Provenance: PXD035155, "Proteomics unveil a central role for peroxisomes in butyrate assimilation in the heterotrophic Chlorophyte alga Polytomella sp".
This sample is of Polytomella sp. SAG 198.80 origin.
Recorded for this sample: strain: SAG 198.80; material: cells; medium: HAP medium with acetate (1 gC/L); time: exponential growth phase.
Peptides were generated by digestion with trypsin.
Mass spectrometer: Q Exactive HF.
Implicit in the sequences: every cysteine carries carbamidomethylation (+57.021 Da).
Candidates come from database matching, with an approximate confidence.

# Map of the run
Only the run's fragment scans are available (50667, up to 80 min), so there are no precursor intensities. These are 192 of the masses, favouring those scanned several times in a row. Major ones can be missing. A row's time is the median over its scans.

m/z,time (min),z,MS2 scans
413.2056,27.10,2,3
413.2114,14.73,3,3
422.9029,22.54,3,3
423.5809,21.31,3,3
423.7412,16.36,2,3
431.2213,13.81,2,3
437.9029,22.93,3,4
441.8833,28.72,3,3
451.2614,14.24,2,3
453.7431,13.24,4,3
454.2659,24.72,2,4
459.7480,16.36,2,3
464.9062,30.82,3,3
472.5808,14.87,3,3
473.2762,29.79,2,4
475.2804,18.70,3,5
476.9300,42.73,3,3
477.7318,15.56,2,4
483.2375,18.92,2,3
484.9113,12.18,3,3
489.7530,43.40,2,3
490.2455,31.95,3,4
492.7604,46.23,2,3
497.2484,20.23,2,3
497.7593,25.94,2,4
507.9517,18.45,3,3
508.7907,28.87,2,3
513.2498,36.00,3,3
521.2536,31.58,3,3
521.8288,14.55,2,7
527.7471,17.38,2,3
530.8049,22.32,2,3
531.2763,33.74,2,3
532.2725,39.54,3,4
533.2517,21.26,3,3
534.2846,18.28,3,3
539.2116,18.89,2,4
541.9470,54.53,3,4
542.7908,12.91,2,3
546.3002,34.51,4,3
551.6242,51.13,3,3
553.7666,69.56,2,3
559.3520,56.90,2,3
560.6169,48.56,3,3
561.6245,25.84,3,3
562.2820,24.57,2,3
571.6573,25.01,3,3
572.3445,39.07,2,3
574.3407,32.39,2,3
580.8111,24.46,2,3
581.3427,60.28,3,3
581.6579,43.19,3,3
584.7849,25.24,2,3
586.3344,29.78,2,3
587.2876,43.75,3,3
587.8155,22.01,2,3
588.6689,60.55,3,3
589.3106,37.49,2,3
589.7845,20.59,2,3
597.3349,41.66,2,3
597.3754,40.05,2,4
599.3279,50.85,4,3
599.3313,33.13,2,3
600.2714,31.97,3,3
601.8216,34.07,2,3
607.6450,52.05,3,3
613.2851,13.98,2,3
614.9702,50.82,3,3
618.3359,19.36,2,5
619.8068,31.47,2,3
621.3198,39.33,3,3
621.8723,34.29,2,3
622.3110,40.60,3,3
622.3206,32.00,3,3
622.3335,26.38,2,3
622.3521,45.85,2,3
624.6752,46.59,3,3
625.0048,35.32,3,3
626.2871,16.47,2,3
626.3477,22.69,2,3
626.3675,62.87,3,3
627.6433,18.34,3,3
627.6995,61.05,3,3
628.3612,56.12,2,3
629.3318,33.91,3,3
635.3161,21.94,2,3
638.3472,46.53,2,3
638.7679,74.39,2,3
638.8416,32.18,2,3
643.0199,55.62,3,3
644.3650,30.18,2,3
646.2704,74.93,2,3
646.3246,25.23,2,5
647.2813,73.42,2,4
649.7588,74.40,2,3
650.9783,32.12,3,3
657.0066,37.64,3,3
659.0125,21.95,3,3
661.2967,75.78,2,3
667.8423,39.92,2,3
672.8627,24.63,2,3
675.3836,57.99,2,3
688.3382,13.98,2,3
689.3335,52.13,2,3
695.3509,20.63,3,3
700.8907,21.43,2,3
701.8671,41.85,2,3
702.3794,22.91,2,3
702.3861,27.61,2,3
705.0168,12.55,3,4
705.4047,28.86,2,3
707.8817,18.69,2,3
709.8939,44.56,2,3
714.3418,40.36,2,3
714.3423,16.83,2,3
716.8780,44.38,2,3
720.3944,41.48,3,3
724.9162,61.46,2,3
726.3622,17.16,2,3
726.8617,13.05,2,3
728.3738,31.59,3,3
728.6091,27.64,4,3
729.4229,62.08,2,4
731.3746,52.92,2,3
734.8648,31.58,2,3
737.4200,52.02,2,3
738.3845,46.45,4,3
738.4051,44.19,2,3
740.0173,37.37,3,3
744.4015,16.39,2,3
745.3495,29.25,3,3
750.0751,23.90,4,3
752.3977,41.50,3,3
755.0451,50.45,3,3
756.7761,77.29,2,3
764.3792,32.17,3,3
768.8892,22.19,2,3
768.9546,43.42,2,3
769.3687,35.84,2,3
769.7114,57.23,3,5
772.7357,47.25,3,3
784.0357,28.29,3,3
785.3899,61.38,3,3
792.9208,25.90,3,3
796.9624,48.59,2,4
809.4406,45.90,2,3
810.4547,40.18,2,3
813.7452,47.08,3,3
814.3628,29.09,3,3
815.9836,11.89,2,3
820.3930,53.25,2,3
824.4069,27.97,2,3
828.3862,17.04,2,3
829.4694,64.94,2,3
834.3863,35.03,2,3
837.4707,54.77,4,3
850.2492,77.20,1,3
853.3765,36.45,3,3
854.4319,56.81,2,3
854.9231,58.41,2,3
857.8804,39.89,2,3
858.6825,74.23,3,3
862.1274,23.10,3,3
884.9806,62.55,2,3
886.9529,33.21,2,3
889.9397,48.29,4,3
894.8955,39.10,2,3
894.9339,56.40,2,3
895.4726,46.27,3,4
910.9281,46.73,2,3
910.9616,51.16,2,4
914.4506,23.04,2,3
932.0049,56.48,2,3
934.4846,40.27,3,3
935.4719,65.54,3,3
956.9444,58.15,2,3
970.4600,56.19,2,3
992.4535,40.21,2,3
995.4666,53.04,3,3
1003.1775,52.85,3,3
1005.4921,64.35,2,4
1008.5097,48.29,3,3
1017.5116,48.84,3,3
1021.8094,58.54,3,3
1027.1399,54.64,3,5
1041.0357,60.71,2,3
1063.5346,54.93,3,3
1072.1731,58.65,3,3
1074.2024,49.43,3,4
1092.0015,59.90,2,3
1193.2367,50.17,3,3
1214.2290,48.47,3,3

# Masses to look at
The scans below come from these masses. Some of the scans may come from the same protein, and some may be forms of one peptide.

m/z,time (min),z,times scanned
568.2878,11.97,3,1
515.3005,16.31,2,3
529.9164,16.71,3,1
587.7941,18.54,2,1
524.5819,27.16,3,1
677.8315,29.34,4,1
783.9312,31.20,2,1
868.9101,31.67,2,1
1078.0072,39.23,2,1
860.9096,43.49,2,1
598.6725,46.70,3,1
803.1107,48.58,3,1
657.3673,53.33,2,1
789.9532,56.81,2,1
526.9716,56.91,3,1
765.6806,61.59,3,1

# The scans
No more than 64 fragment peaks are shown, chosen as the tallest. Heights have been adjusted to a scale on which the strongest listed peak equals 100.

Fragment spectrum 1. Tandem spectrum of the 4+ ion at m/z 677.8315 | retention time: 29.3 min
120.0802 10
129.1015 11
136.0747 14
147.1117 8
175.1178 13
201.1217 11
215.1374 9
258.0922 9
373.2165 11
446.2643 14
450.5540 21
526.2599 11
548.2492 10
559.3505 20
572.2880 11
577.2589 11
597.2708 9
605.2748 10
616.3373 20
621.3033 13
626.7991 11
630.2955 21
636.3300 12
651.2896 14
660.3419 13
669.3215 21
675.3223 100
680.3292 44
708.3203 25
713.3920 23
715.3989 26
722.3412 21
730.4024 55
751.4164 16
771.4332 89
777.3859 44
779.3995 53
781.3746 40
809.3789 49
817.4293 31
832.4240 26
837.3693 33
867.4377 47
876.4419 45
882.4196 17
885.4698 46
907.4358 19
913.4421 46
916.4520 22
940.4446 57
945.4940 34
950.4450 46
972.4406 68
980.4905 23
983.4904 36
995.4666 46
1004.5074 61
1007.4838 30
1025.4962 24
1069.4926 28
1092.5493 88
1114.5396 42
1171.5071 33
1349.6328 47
Leading candidate: EQLGHM(+15.99)LVTYVAPCFQSPHAHLR with an M+1 precursor, fairly confident
What each peak is: [(120.0802, "immonium F"), (136.0747, "immonium Y"), (175.1178, "y1"), (450.5540, "y11³⁺"), (548.2492, "b5-NH3"), (616.3373, "y5-NH3"), (626.7991, "y10²⁺"), (675.3223, "y11²⁺"), (713.3920, "y6-NH3"), (730.4024, "y6"), (817.4293, "y7"), (907.4358, "b8-NH3"), (945.4940, "y8"), (1007.4838, "b9-H2O"), (1025.4962, "b9"), (1092.5493, "y9"), (1349.6328, "y11")]

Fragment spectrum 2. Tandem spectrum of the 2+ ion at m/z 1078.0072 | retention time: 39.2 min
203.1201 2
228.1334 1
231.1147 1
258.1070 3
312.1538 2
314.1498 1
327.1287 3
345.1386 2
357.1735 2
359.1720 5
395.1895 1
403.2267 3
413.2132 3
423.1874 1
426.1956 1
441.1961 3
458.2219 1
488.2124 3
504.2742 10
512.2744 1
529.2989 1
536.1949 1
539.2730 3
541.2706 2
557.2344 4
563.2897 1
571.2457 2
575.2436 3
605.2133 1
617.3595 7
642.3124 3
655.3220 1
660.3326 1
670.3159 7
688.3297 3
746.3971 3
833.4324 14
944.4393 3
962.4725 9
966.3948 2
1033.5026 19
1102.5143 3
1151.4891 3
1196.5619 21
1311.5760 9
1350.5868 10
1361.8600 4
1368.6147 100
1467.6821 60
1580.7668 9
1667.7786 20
Leading candidate: MVQESLVGDYAESELTNAAK, confident
What each peak is: [(203.1201, "a2"), (228.1334, "int VQ"), (231.1147, "b2"), (258.1070, "int QE"), (327.1287, "int QES-H2O"), (345.1386, "int QES"), (357.1735, "int VQE"), (359.1720, "b3"), (403.2267, "y4"), (458.2219, "int QESL"), (488.2124, "b4"), (504.2742, "y5"), (557.2344, "b5-H2O"), (575.2436, "b5"), (617.3595, "y6"), (660.3326, "a6"), (670.3159, "b6-H2O"), (688.3297, "b6"), (746.3971, "y7"), (833.4324, "y8"), (962.4725, "y9"), (1033.5026, "y10"), (1196.5619, "y11"), (1368.6147, "y13"), (1467.6821, "y14"), (1580.7668, "y15")]

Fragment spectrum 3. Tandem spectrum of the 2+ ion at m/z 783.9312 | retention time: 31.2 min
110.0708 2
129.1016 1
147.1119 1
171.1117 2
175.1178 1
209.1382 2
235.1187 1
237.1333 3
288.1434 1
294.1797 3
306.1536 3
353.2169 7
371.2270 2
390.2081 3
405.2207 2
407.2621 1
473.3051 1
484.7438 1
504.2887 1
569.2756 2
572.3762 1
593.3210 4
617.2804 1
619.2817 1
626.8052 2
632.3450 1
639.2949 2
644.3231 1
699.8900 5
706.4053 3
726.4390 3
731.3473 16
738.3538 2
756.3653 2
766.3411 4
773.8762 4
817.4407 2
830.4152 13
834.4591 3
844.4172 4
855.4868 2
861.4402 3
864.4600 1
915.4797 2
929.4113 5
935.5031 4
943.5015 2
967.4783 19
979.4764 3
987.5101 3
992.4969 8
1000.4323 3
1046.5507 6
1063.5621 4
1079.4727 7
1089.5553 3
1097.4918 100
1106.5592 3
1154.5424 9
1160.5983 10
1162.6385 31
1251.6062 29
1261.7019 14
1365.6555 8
Leading candidate: APHVVQTQLGEIFK, confident
What each peak is: [(110.0708, "immonium H"), (129.1016, "y1-H2O"), (147.1119, "y1"), (288.1434, "b3-H2O"), (294.1797, "y2"), (306.1536, "b3"), (405.2207, "b4"), (407.2621, "y3"), (504.2887, "b5"), (593.3210, "y5"), (632.3450, "b6"), (699.8900, "y12²⁺"), (706.4053, "y6"), (817.4407, "y7-NH3"), (834.4591, "y7"), (844.4172, "b8-NH3"), (861.4402, "b8"), (935.5031, "y8"), (1046.5507, "y9-NH3"), (1063.5621, "y9"), (1160.5983, "b11"), (1162.6385, "y10"), (1261.7019, "y11")]

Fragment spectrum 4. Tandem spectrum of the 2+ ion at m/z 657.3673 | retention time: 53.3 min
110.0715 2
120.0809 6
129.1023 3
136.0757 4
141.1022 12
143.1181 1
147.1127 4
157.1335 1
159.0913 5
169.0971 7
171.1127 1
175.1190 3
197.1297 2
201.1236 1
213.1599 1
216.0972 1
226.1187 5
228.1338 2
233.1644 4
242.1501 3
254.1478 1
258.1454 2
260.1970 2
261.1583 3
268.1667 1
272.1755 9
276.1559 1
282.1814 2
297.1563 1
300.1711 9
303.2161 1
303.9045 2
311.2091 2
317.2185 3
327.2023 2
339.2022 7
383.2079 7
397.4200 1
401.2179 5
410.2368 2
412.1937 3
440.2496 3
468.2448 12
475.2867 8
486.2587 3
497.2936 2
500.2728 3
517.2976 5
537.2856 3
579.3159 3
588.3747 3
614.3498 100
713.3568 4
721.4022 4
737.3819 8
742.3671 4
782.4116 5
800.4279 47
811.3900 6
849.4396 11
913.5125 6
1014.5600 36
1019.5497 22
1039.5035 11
Leading candidate: LWTLWPQLEK, confident
What each peak is: [(129.1023, "y1-H2O"), (147.1127, "y1"), (159.0913, "immonium W"), (226.1187, "int PQ"), (242.1501, "int QL"), (258.1454, "y2-H2O"), (272.1755, "a2"), (276.1559, "y2"), (300.1711, "b2"), (339.2022, "int PQL"), (383.2079, "b3-H2O"), (401.2179, "b3"), (468.2448, "int PQLE"), (500.2728, "y4-NH3"), (517.2976, "y4"), (614.3498, "y5"), (782.4116, "y6-H2O"), (800.4279, "y6"), (913.5125, "y7"), (1014.5600, "y8")]

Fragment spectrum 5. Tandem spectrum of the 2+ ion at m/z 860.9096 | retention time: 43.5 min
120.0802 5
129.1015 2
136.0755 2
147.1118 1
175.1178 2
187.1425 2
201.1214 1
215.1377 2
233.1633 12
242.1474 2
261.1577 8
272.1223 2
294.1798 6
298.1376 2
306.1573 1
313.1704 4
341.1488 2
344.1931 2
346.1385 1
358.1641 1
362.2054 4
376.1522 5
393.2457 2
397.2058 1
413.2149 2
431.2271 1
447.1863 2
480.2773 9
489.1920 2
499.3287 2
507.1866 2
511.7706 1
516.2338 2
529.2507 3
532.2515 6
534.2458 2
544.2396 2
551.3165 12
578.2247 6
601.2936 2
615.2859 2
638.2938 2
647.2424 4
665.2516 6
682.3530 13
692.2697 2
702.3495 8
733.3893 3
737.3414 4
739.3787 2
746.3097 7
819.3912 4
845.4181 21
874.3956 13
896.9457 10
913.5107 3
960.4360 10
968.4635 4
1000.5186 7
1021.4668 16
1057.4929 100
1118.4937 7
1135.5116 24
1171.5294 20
Leading candidate: FLTSTNPDYMASVFK, confident
What each peak is: [(120.0802, "immonium F"), (129.1015, "y1-H2O"), (136.0755, "immonium Y"), (147.1118, "y1"), (187.1425, "int LT-CO"), (215.1377, "int LT"), (233.1633, "a2"), (261.1577, "b2"), (294.1798, "y2"), (344.1931, "b3-H2O"), (362.2054, "b3"), (393.2457, "y3"), (431.2271, "b4-H2O"), (480.2773, "y4"), (507.1866, "int PDYM"), (529.2507, "y9²⁺"), (551.3165, "y5"), (578.2247, "int PDYMA"), (665.2516, "int PDYMAS"), (682.3530, "y6"), (845.4181, "y7"), (960.4360, "y8"), (1021.4668, "b9-H2O"), (1057.4929, "y9"), (1171.5294, "y10")]

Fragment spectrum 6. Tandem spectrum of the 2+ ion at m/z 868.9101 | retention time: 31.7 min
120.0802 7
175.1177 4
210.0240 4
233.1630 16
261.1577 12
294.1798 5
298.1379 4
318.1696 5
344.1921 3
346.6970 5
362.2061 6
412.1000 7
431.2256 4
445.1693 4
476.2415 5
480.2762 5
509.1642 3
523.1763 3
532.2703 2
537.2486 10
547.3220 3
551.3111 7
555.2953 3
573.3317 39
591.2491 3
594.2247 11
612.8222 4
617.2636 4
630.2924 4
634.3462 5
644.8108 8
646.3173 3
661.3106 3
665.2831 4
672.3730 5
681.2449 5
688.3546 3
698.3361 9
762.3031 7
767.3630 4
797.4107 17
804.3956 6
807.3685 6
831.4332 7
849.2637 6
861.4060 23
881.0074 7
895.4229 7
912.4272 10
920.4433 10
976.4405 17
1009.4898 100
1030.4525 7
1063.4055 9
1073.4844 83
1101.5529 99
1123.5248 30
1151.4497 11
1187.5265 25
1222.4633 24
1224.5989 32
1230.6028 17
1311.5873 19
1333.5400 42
Compared with scan 5, this peptide measures about 16.00 Da heavier. Shared peaks include scan 5's b2, b3, y2, y4 and y5. Moved by the same mass, divided by the ion's charge: that scan's y7 to 861.4060, y8 to 976.4405, y9 to 1073.4844, y9²⁺ to 537.2486, y10 to 1187.5265.
Leading candidate: FLTSTNPDYM(+15.99)ASVFK, confident
What each peak is: [(120.0802, "immonium F"), (233.1630, "a2"), (261.1577, "b2"), (294.1798, "y2"), (344.1921, "b3-H2O"), (362.2061, "b3"), (431.2256, "b4-H2O"), (480.2762, "y4"), (532.2703, "b5-H2O"), (537.2486, "y9²⁺"), (551.3111, "y5"), (634.3462, "y6-CH4SO"), (646.3173, "b6-H2O"), (681.2449, "int PDYM(+15.99)AS"), (698.3361, "y6"), (797.4107, "y7-CH4SO"), (861.4060, "y7"), (976.4405, "y8"), (1009.4898, "y9-CH4SO"), (1073.4844, "y9"), (1123.5248, "y10-CH4SO"), (1187.5265, "y10")]

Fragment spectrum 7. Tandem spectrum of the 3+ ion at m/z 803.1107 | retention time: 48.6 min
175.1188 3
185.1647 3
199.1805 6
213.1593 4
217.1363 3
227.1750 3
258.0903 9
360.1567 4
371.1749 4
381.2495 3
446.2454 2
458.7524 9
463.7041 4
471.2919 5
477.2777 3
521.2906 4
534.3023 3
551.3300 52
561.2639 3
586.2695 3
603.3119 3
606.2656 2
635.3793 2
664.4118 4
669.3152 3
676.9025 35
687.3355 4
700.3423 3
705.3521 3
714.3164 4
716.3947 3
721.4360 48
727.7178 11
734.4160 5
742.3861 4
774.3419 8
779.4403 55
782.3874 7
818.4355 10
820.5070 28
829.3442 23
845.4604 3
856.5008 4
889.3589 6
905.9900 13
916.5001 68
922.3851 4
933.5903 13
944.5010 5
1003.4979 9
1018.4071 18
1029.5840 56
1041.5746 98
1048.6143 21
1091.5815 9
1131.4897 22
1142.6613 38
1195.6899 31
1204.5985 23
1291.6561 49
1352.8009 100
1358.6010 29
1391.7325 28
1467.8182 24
Leading candidate: ILPCLSQQDPILLHGSLYALR, confident
What each peak is: [(175.1188, "y1"), (199.1805, "a2"), (227.1750, "b2"), (371.1749, "int LPC"), (458.7524, "y8²⁺"), (635.3793, "y5"), (676.9025, "y12²⁺"), (727.7178, "y19³⁺"), (734.4160, "y13²⁺"), (779.4403, "y7"), (905.9900, "y16²⁺"), (916.5001, "y8"), (1029.5840, "y9"), (1142.6613, "y10"), (1352.8009, "y12"), (1467.8182, "y13")]

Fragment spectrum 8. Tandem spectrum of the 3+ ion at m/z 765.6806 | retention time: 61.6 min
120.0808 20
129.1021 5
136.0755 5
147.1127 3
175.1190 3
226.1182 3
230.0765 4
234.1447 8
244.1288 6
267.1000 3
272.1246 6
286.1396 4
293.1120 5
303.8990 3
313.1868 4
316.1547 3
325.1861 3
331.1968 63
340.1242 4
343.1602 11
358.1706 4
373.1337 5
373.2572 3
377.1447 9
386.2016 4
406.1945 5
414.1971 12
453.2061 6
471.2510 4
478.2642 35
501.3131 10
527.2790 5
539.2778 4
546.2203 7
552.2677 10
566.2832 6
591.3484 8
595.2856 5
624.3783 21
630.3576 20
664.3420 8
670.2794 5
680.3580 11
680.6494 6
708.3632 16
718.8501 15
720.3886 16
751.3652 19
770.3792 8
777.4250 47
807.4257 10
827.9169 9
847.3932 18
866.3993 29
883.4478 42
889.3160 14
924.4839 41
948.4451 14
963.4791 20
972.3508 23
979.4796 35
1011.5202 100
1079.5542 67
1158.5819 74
Leading candidate: FHDGCGSGATFFSFFEQVVR, confident
What each peak is: [(120.0808, "immonium F"), (175.1190, "y1"), (373.2572, "y3"), (501.3131, "y4"), (630.3576, "y5"), (777.4250, "y6"), (889.3160, "b9"), (924.4839, "y7"), (948.4451, "y17²⁺"), (972.3508, "b10-H2O"), (1011.5202, "y8"), (1158.5819, "y9")]

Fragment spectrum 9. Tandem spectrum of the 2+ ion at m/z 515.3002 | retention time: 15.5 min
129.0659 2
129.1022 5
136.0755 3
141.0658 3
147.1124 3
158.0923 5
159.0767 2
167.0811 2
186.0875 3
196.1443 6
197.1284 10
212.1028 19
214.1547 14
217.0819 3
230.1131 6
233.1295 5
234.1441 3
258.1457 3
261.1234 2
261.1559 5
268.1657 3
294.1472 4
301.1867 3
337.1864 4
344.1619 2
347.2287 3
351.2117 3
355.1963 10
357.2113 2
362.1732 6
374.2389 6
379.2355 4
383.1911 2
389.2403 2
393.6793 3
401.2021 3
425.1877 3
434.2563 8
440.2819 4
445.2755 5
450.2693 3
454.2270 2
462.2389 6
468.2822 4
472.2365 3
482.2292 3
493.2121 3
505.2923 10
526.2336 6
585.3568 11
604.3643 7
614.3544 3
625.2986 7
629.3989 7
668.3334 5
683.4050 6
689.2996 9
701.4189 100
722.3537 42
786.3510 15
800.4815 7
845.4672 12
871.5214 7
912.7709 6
Leading candidate: ASAVPVASLSK, confident
What each peak is: [(129.1022, "y1-H2O"), (141.0658, "b2-H2O"), (147.1124, "y1"), (159.0767, "b2"), (212.1028, "b3-H2O"), (230.1131, "b3"), (234.1441, "y2"), (258.1457, "int SAV"), (268.1657, "int AVP"), (347.2287, "y3"), (351.2117, "y7²⁺"), (355.1963, "int SAVP"), (434.2563, "y4"), (468.2822, "int PVASL"), (505.2923, "y5"), (604.3643, "y6"), (683.4050, "y7-H2O"), (701.4189, "y7"), (800.4815, "y8"), (871.5214, "y9")]

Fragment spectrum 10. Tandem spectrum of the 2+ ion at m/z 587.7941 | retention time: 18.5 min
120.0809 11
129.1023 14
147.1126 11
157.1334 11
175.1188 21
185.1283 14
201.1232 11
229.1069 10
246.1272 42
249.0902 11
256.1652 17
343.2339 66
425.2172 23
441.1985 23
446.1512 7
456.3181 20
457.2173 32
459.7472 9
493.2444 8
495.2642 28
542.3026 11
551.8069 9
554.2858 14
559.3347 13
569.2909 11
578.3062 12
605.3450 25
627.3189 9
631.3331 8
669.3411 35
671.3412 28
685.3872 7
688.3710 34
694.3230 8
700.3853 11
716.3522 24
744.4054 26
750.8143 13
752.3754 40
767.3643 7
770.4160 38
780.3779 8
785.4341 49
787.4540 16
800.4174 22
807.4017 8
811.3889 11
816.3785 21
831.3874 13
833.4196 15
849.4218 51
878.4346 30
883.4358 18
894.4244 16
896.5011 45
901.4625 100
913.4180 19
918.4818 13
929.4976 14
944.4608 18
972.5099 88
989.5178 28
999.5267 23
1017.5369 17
Leading candidate: CLTDNDLPVK, fairly confident
What each peak is: [(129.1023, "y1-H2O"), (147.1126, "y1"), (246.1272, "a2"), (343.2339, "y3"), (446.1512, "int TDND"), (456.3181, "y4"), (685.3872, "y6"), (800.4174, "y7"), (901.4625, "y8")]

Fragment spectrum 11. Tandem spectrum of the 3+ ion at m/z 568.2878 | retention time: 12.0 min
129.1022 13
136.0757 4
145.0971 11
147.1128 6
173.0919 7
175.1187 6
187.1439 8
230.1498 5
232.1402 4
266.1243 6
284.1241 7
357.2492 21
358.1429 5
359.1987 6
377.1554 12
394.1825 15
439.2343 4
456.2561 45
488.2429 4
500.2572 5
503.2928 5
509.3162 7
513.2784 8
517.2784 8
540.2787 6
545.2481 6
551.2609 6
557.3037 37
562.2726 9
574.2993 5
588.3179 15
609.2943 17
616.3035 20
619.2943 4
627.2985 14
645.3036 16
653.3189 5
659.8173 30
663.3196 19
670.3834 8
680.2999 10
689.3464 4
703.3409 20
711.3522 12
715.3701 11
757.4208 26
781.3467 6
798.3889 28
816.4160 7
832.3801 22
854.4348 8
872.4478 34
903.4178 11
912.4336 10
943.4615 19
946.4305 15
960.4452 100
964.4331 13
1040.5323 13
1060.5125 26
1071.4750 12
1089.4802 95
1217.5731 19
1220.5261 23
Leading candidate: QHQPATPADSLTPSPR, confident
What each peak is: [(175.1187, "y1"), (266.1243, "b2"), (284.1241, "int PAD"), (377.1554, "b3-NH3"), (394.1825, "b3"), (456.2561, "y4"), (540.2787, "y5-NH3"), (545.2481, "b5-NH3"), (557.3037, "y5"), (562.2726, "b5"), (645.3036, "b6-H2O"), (663.3196, "b6"), (670.3834, "y6"), (757.4208, "y7"), (854.4348, "y8-H2O"), (872.4478, "y8"), (946.4305, "b9"), (1040.5323, "y10")]

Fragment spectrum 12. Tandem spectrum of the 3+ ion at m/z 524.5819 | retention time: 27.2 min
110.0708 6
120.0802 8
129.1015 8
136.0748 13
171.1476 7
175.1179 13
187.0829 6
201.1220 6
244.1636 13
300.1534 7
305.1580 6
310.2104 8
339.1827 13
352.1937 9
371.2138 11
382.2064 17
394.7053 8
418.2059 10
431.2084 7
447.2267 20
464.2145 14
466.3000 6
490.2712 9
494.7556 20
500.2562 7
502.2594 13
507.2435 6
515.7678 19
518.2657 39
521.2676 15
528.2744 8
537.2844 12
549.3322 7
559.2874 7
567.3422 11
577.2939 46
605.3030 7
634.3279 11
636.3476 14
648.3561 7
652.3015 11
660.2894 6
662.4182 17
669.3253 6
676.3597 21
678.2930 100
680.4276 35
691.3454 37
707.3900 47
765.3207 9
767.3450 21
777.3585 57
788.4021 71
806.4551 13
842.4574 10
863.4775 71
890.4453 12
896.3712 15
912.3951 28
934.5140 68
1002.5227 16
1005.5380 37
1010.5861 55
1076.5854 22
Leading candidate: KGYDLVEDMYNPK, fairly confident
What each peak is: [(129.1015, "y1-H2O"), (136.0748, "immonium Y"), (244.1636, "y2"), (464.2145, "b4"), (521.2676, "y4"), (559.2874, "b5-H2O"), (577.2939, "b5"), (652.3015, "y5"), (676.3597, "b6"), (767.3450, "y6"), (896.3712, "y7")]

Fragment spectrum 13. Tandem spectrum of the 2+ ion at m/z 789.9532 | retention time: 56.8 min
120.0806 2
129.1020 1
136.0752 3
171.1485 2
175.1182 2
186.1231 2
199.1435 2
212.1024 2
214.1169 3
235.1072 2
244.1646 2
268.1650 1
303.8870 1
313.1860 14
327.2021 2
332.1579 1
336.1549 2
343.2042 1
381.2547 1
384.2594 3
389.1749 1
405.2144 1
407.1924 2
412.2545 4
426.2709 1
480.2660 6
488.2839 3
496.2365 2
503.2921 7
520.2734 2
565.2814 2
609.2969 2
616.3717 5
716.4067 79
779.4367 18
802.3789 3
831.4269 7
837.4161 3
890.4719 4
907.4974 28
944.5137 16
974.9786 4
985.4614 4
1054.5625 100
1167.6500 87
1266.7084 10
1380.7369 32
Leading candidate: VVNVLFQYLGTAVR, confident
What each peak is: [(120.0806, "immonium F"), (136.0752, "immonium Y"), (171.1485, "a2"), (175.1182, "y1"), (186.1231, "int VN-CO"), (199.1435, "b2"), (214.1169, "int VN"), (313.1860, "b3"), (327.2021, "int NVL"), (384.2594, "a4"), (405.2144, "int QYL"), (412.2545, "b4"), (426.2709, "int VNVL"), (488.2839, "int VLFQ"), (503.2921, "y5"), (616.3717, "y6"), (779.4367, "y7"), (890.4719, "y8-NH3"), (907.4974, "y8"), (1054.5625, "y9"), (1167.6500, "y10"), (1266.7084, "y11")]

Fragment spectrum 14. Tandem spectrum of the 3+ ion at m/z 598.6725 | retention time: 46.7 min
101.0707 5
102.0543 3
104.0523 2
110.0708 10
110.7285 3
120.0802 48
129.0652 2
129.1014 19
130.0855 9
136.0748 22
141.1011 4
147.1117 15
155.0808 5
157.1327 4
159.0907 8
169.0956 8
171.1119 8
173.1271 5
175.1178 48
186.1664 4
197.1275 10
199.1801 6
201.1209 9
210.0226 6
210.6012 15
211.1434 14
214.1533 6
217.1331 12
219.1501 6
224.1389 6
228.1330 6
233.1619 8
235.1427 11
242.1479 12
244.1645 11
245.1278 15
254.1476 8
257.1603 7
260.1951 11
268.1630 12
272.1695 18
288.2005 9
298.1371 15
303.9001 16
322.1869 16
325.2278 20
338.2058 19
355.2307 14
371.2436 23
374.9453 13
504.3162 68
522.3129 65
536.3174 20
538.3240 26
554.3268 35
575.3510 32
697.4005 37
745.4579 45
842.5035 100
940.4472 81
Leading candidate: QLLAQPAETPGLAPFLK, confident
What each peak is: [(101.0707, "a1"), (102.0543, "immonium E"), (120.0802, "immonium F"), (129.1014, "y1-H2O"), (130.0855, "y1-NH3"), (141.1011, "int PA-CO"), (147.1117, "y1"), (155.0808, "int PG"), (169.0956, "int PA"), (171.1119, "int GL"), (214.1533, "a2"), (217.1331, "int PF-CO"), (224.1389, "b2-H2O"), (242.1479, "b2"), (245.1278, "int PF"), (260.1951, "y2"), (268.1630, "int PGL"), (298.1371, "int PAE"), (338.2058, "b3-NH3"), (355.2307, "b3"), (504.3162, "y4"), (536.3174, "b5-H2O"), (554.3268, "b5"), (575.3510, "y5"), (745.4579, "y7"), (842.5035, "y8")]

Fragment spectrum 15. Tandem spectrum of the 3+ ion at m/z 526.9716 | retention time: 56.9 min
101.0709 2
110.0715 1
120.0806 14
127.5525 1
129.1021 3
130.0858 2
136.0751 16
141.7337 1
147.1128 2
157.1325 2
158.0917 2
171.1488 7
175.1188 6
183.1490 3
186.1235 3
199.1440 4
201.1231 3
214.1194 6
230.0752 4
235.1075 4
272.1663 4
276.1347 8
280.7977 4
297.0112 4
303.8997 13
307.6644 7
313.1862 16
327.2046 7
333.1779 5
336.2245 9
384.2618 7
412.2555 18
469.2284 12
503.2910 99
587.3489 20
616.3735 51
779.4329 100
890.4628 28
Same neutral mass as scan 13, at another charge and at about the same time. Recurring here: scan 13's b2, b3, b4, y1, y5, y6 and y7.
Leading candidate: VVNVLFQYLGTAVR, confident
What each peak is: [(101.0709, "immonium Q"), (120.0806, "immonium F"), (136.0751, "immonium Y"), (158.0917, "y1-NH3"), (171.1488, "a2"), (175.1188, "y1"), (186.1235, "int VN-CO"), (199.1440, "b2"), (214.1194, "int VN"), (276.1347, "int FQ"), (313.1862, "b3"), (327.2046, "int NVL"), (384.2618, "a4"), (412.2555, "b4"), (503.2910, "y5"), (616.3735, "y6"), (779.4329, "y7"), (890.4628, "y8-NH3")]

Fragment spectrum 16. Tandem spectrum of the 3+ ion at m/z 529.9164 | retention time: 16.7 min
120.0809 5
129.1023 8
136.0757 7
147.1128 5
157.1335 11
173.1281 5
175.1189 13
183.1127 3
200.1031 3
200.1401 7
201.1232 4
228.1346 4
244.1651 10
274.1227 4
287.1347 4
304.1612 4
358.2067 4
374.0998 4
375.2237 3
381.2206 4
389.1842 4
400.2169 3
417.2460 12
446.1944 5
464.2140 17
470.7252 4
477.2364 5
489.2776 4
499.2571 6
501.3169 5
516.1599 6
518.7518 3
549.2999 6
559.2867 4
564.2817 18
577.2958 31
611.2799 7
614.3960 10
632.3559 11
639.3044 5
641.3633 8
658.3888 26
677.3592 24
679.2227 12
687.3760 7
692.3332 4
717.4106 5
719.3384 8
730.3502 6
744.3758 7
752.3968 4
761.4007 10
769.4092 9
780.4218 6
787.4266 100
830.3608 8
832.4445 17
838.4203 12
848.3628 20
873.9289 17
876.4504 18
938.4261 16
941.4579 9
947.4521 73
Against scan 12, the neutral mass is about 16.00 Da heavier. Recurring here: that scan's b4, b5 and y2.
Leading candidate: KGYDLVEDM(+15.99)YNPK, fairly confident
What each peak is: [(129.1023, "y1-H2O"), (136.0757, "immonium Y"), (147.1128, "y1"), (244.1651, "y2"), (358.2067, "y3"), (464.2140, "b4"), (549.2999, "a5"), (559.2867, "b5-H2O"), (577.2958, "b5"), (611.2799, "y10-H2O²⁺"), (719.3384, "y6-CH4SO")]
Probable second peptide in the scan: NLAETGVLDK (2+, m/z 530.29): b2 228.1346, y3 375.2237, y6 632.3559, y7 761.4007, y8 832.4445

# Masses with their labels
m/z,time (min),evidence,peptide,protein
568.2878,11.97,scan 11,QHQPATPADSLTPSPR,J domain-containing protein (A0A7S0US37)
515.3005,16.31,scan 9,ASAVPVASLSK,Importin N-terminal domain-containing protein (A0A7S0V0E3)
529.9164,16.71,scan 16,KGYDLVEDM(+15.99)YNPK,Importin N-terminal domain-containing protein (A0A7S0V0E3)
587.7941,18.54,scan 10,CLTDNDLPVK,Importin N-terminal domain-containing protein (A0A7S0V0E3)
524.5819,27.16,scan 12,KGYDLVEDMYNPK,Importin N-terminal domain-containing protein (A0A7S0V0E3)
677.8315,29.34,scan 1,EQLGHM(+15.99)LVTYVAPCFQSPHAHLR with an M+1 precursor,Importin N-terminal domain-containing protein (A0A7S0V0E3)
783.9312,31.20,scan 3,APHVVQTQLGEIFK,Importin N-terminal domain-containing protein (A0A7S0V0E3)
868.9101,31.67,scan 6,FLTSTNPDYM(+15.99)ASVFK,Importin N-terminal domain-containing protein (A0A7S0V0E3)
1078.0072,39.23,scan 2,MVQESLVGDYAESELTNAAK,Importin N-terminal domain-containing protein (A0A7S0V0E3)
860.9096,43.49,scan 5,FLTSTNPDYMASVFK,Importin N-terminal domain-containing protein (A0A7S0V0E3)
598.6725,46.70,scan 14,QLLAQPAETPGLAPFLK,Importin N-terminal domain-containing protein (A0A7S0V0E3)
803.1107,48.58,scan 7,ILPCLSQQDPILLHGSLYALR,Importin N-terminal domain-containing protein (A0A7S0V0E3)
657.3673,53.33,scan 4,LWTLWPQLEK,Importin N-terminal domain-containing protein (A0A7S0V0E3)
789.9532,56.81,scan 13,VVNVLFQYLGTAVR,Importin N-terminal domain-containing protein (A0A7S0V0E3)
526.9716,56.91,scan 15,VVNVLFQYLGTAVR,Importin N-terminal domain-containing protein (A0A7S0V0E3)
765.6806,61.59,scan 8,FHDGCGSGATFFSFFEQVVR,Importin N-terminal domain-containing protein (A0A7S0V0E3)

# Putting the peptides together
- Scans 1, 2, 3, 4, 5, 6, 7, 8, 9, 10, 12, 13, 14, 15 and 16: 12 peptides of Importin N-terminal domain-containing protein (PPAR00522_LOCUS12286, A0A7S0V0E3, Polytomella parva). These scans cover residues 104-117, 135-155, 189-205, 328-341, 385-397, 429-439, 467-489, 504-533, 693-702 and 730-764 of its 1053 residues.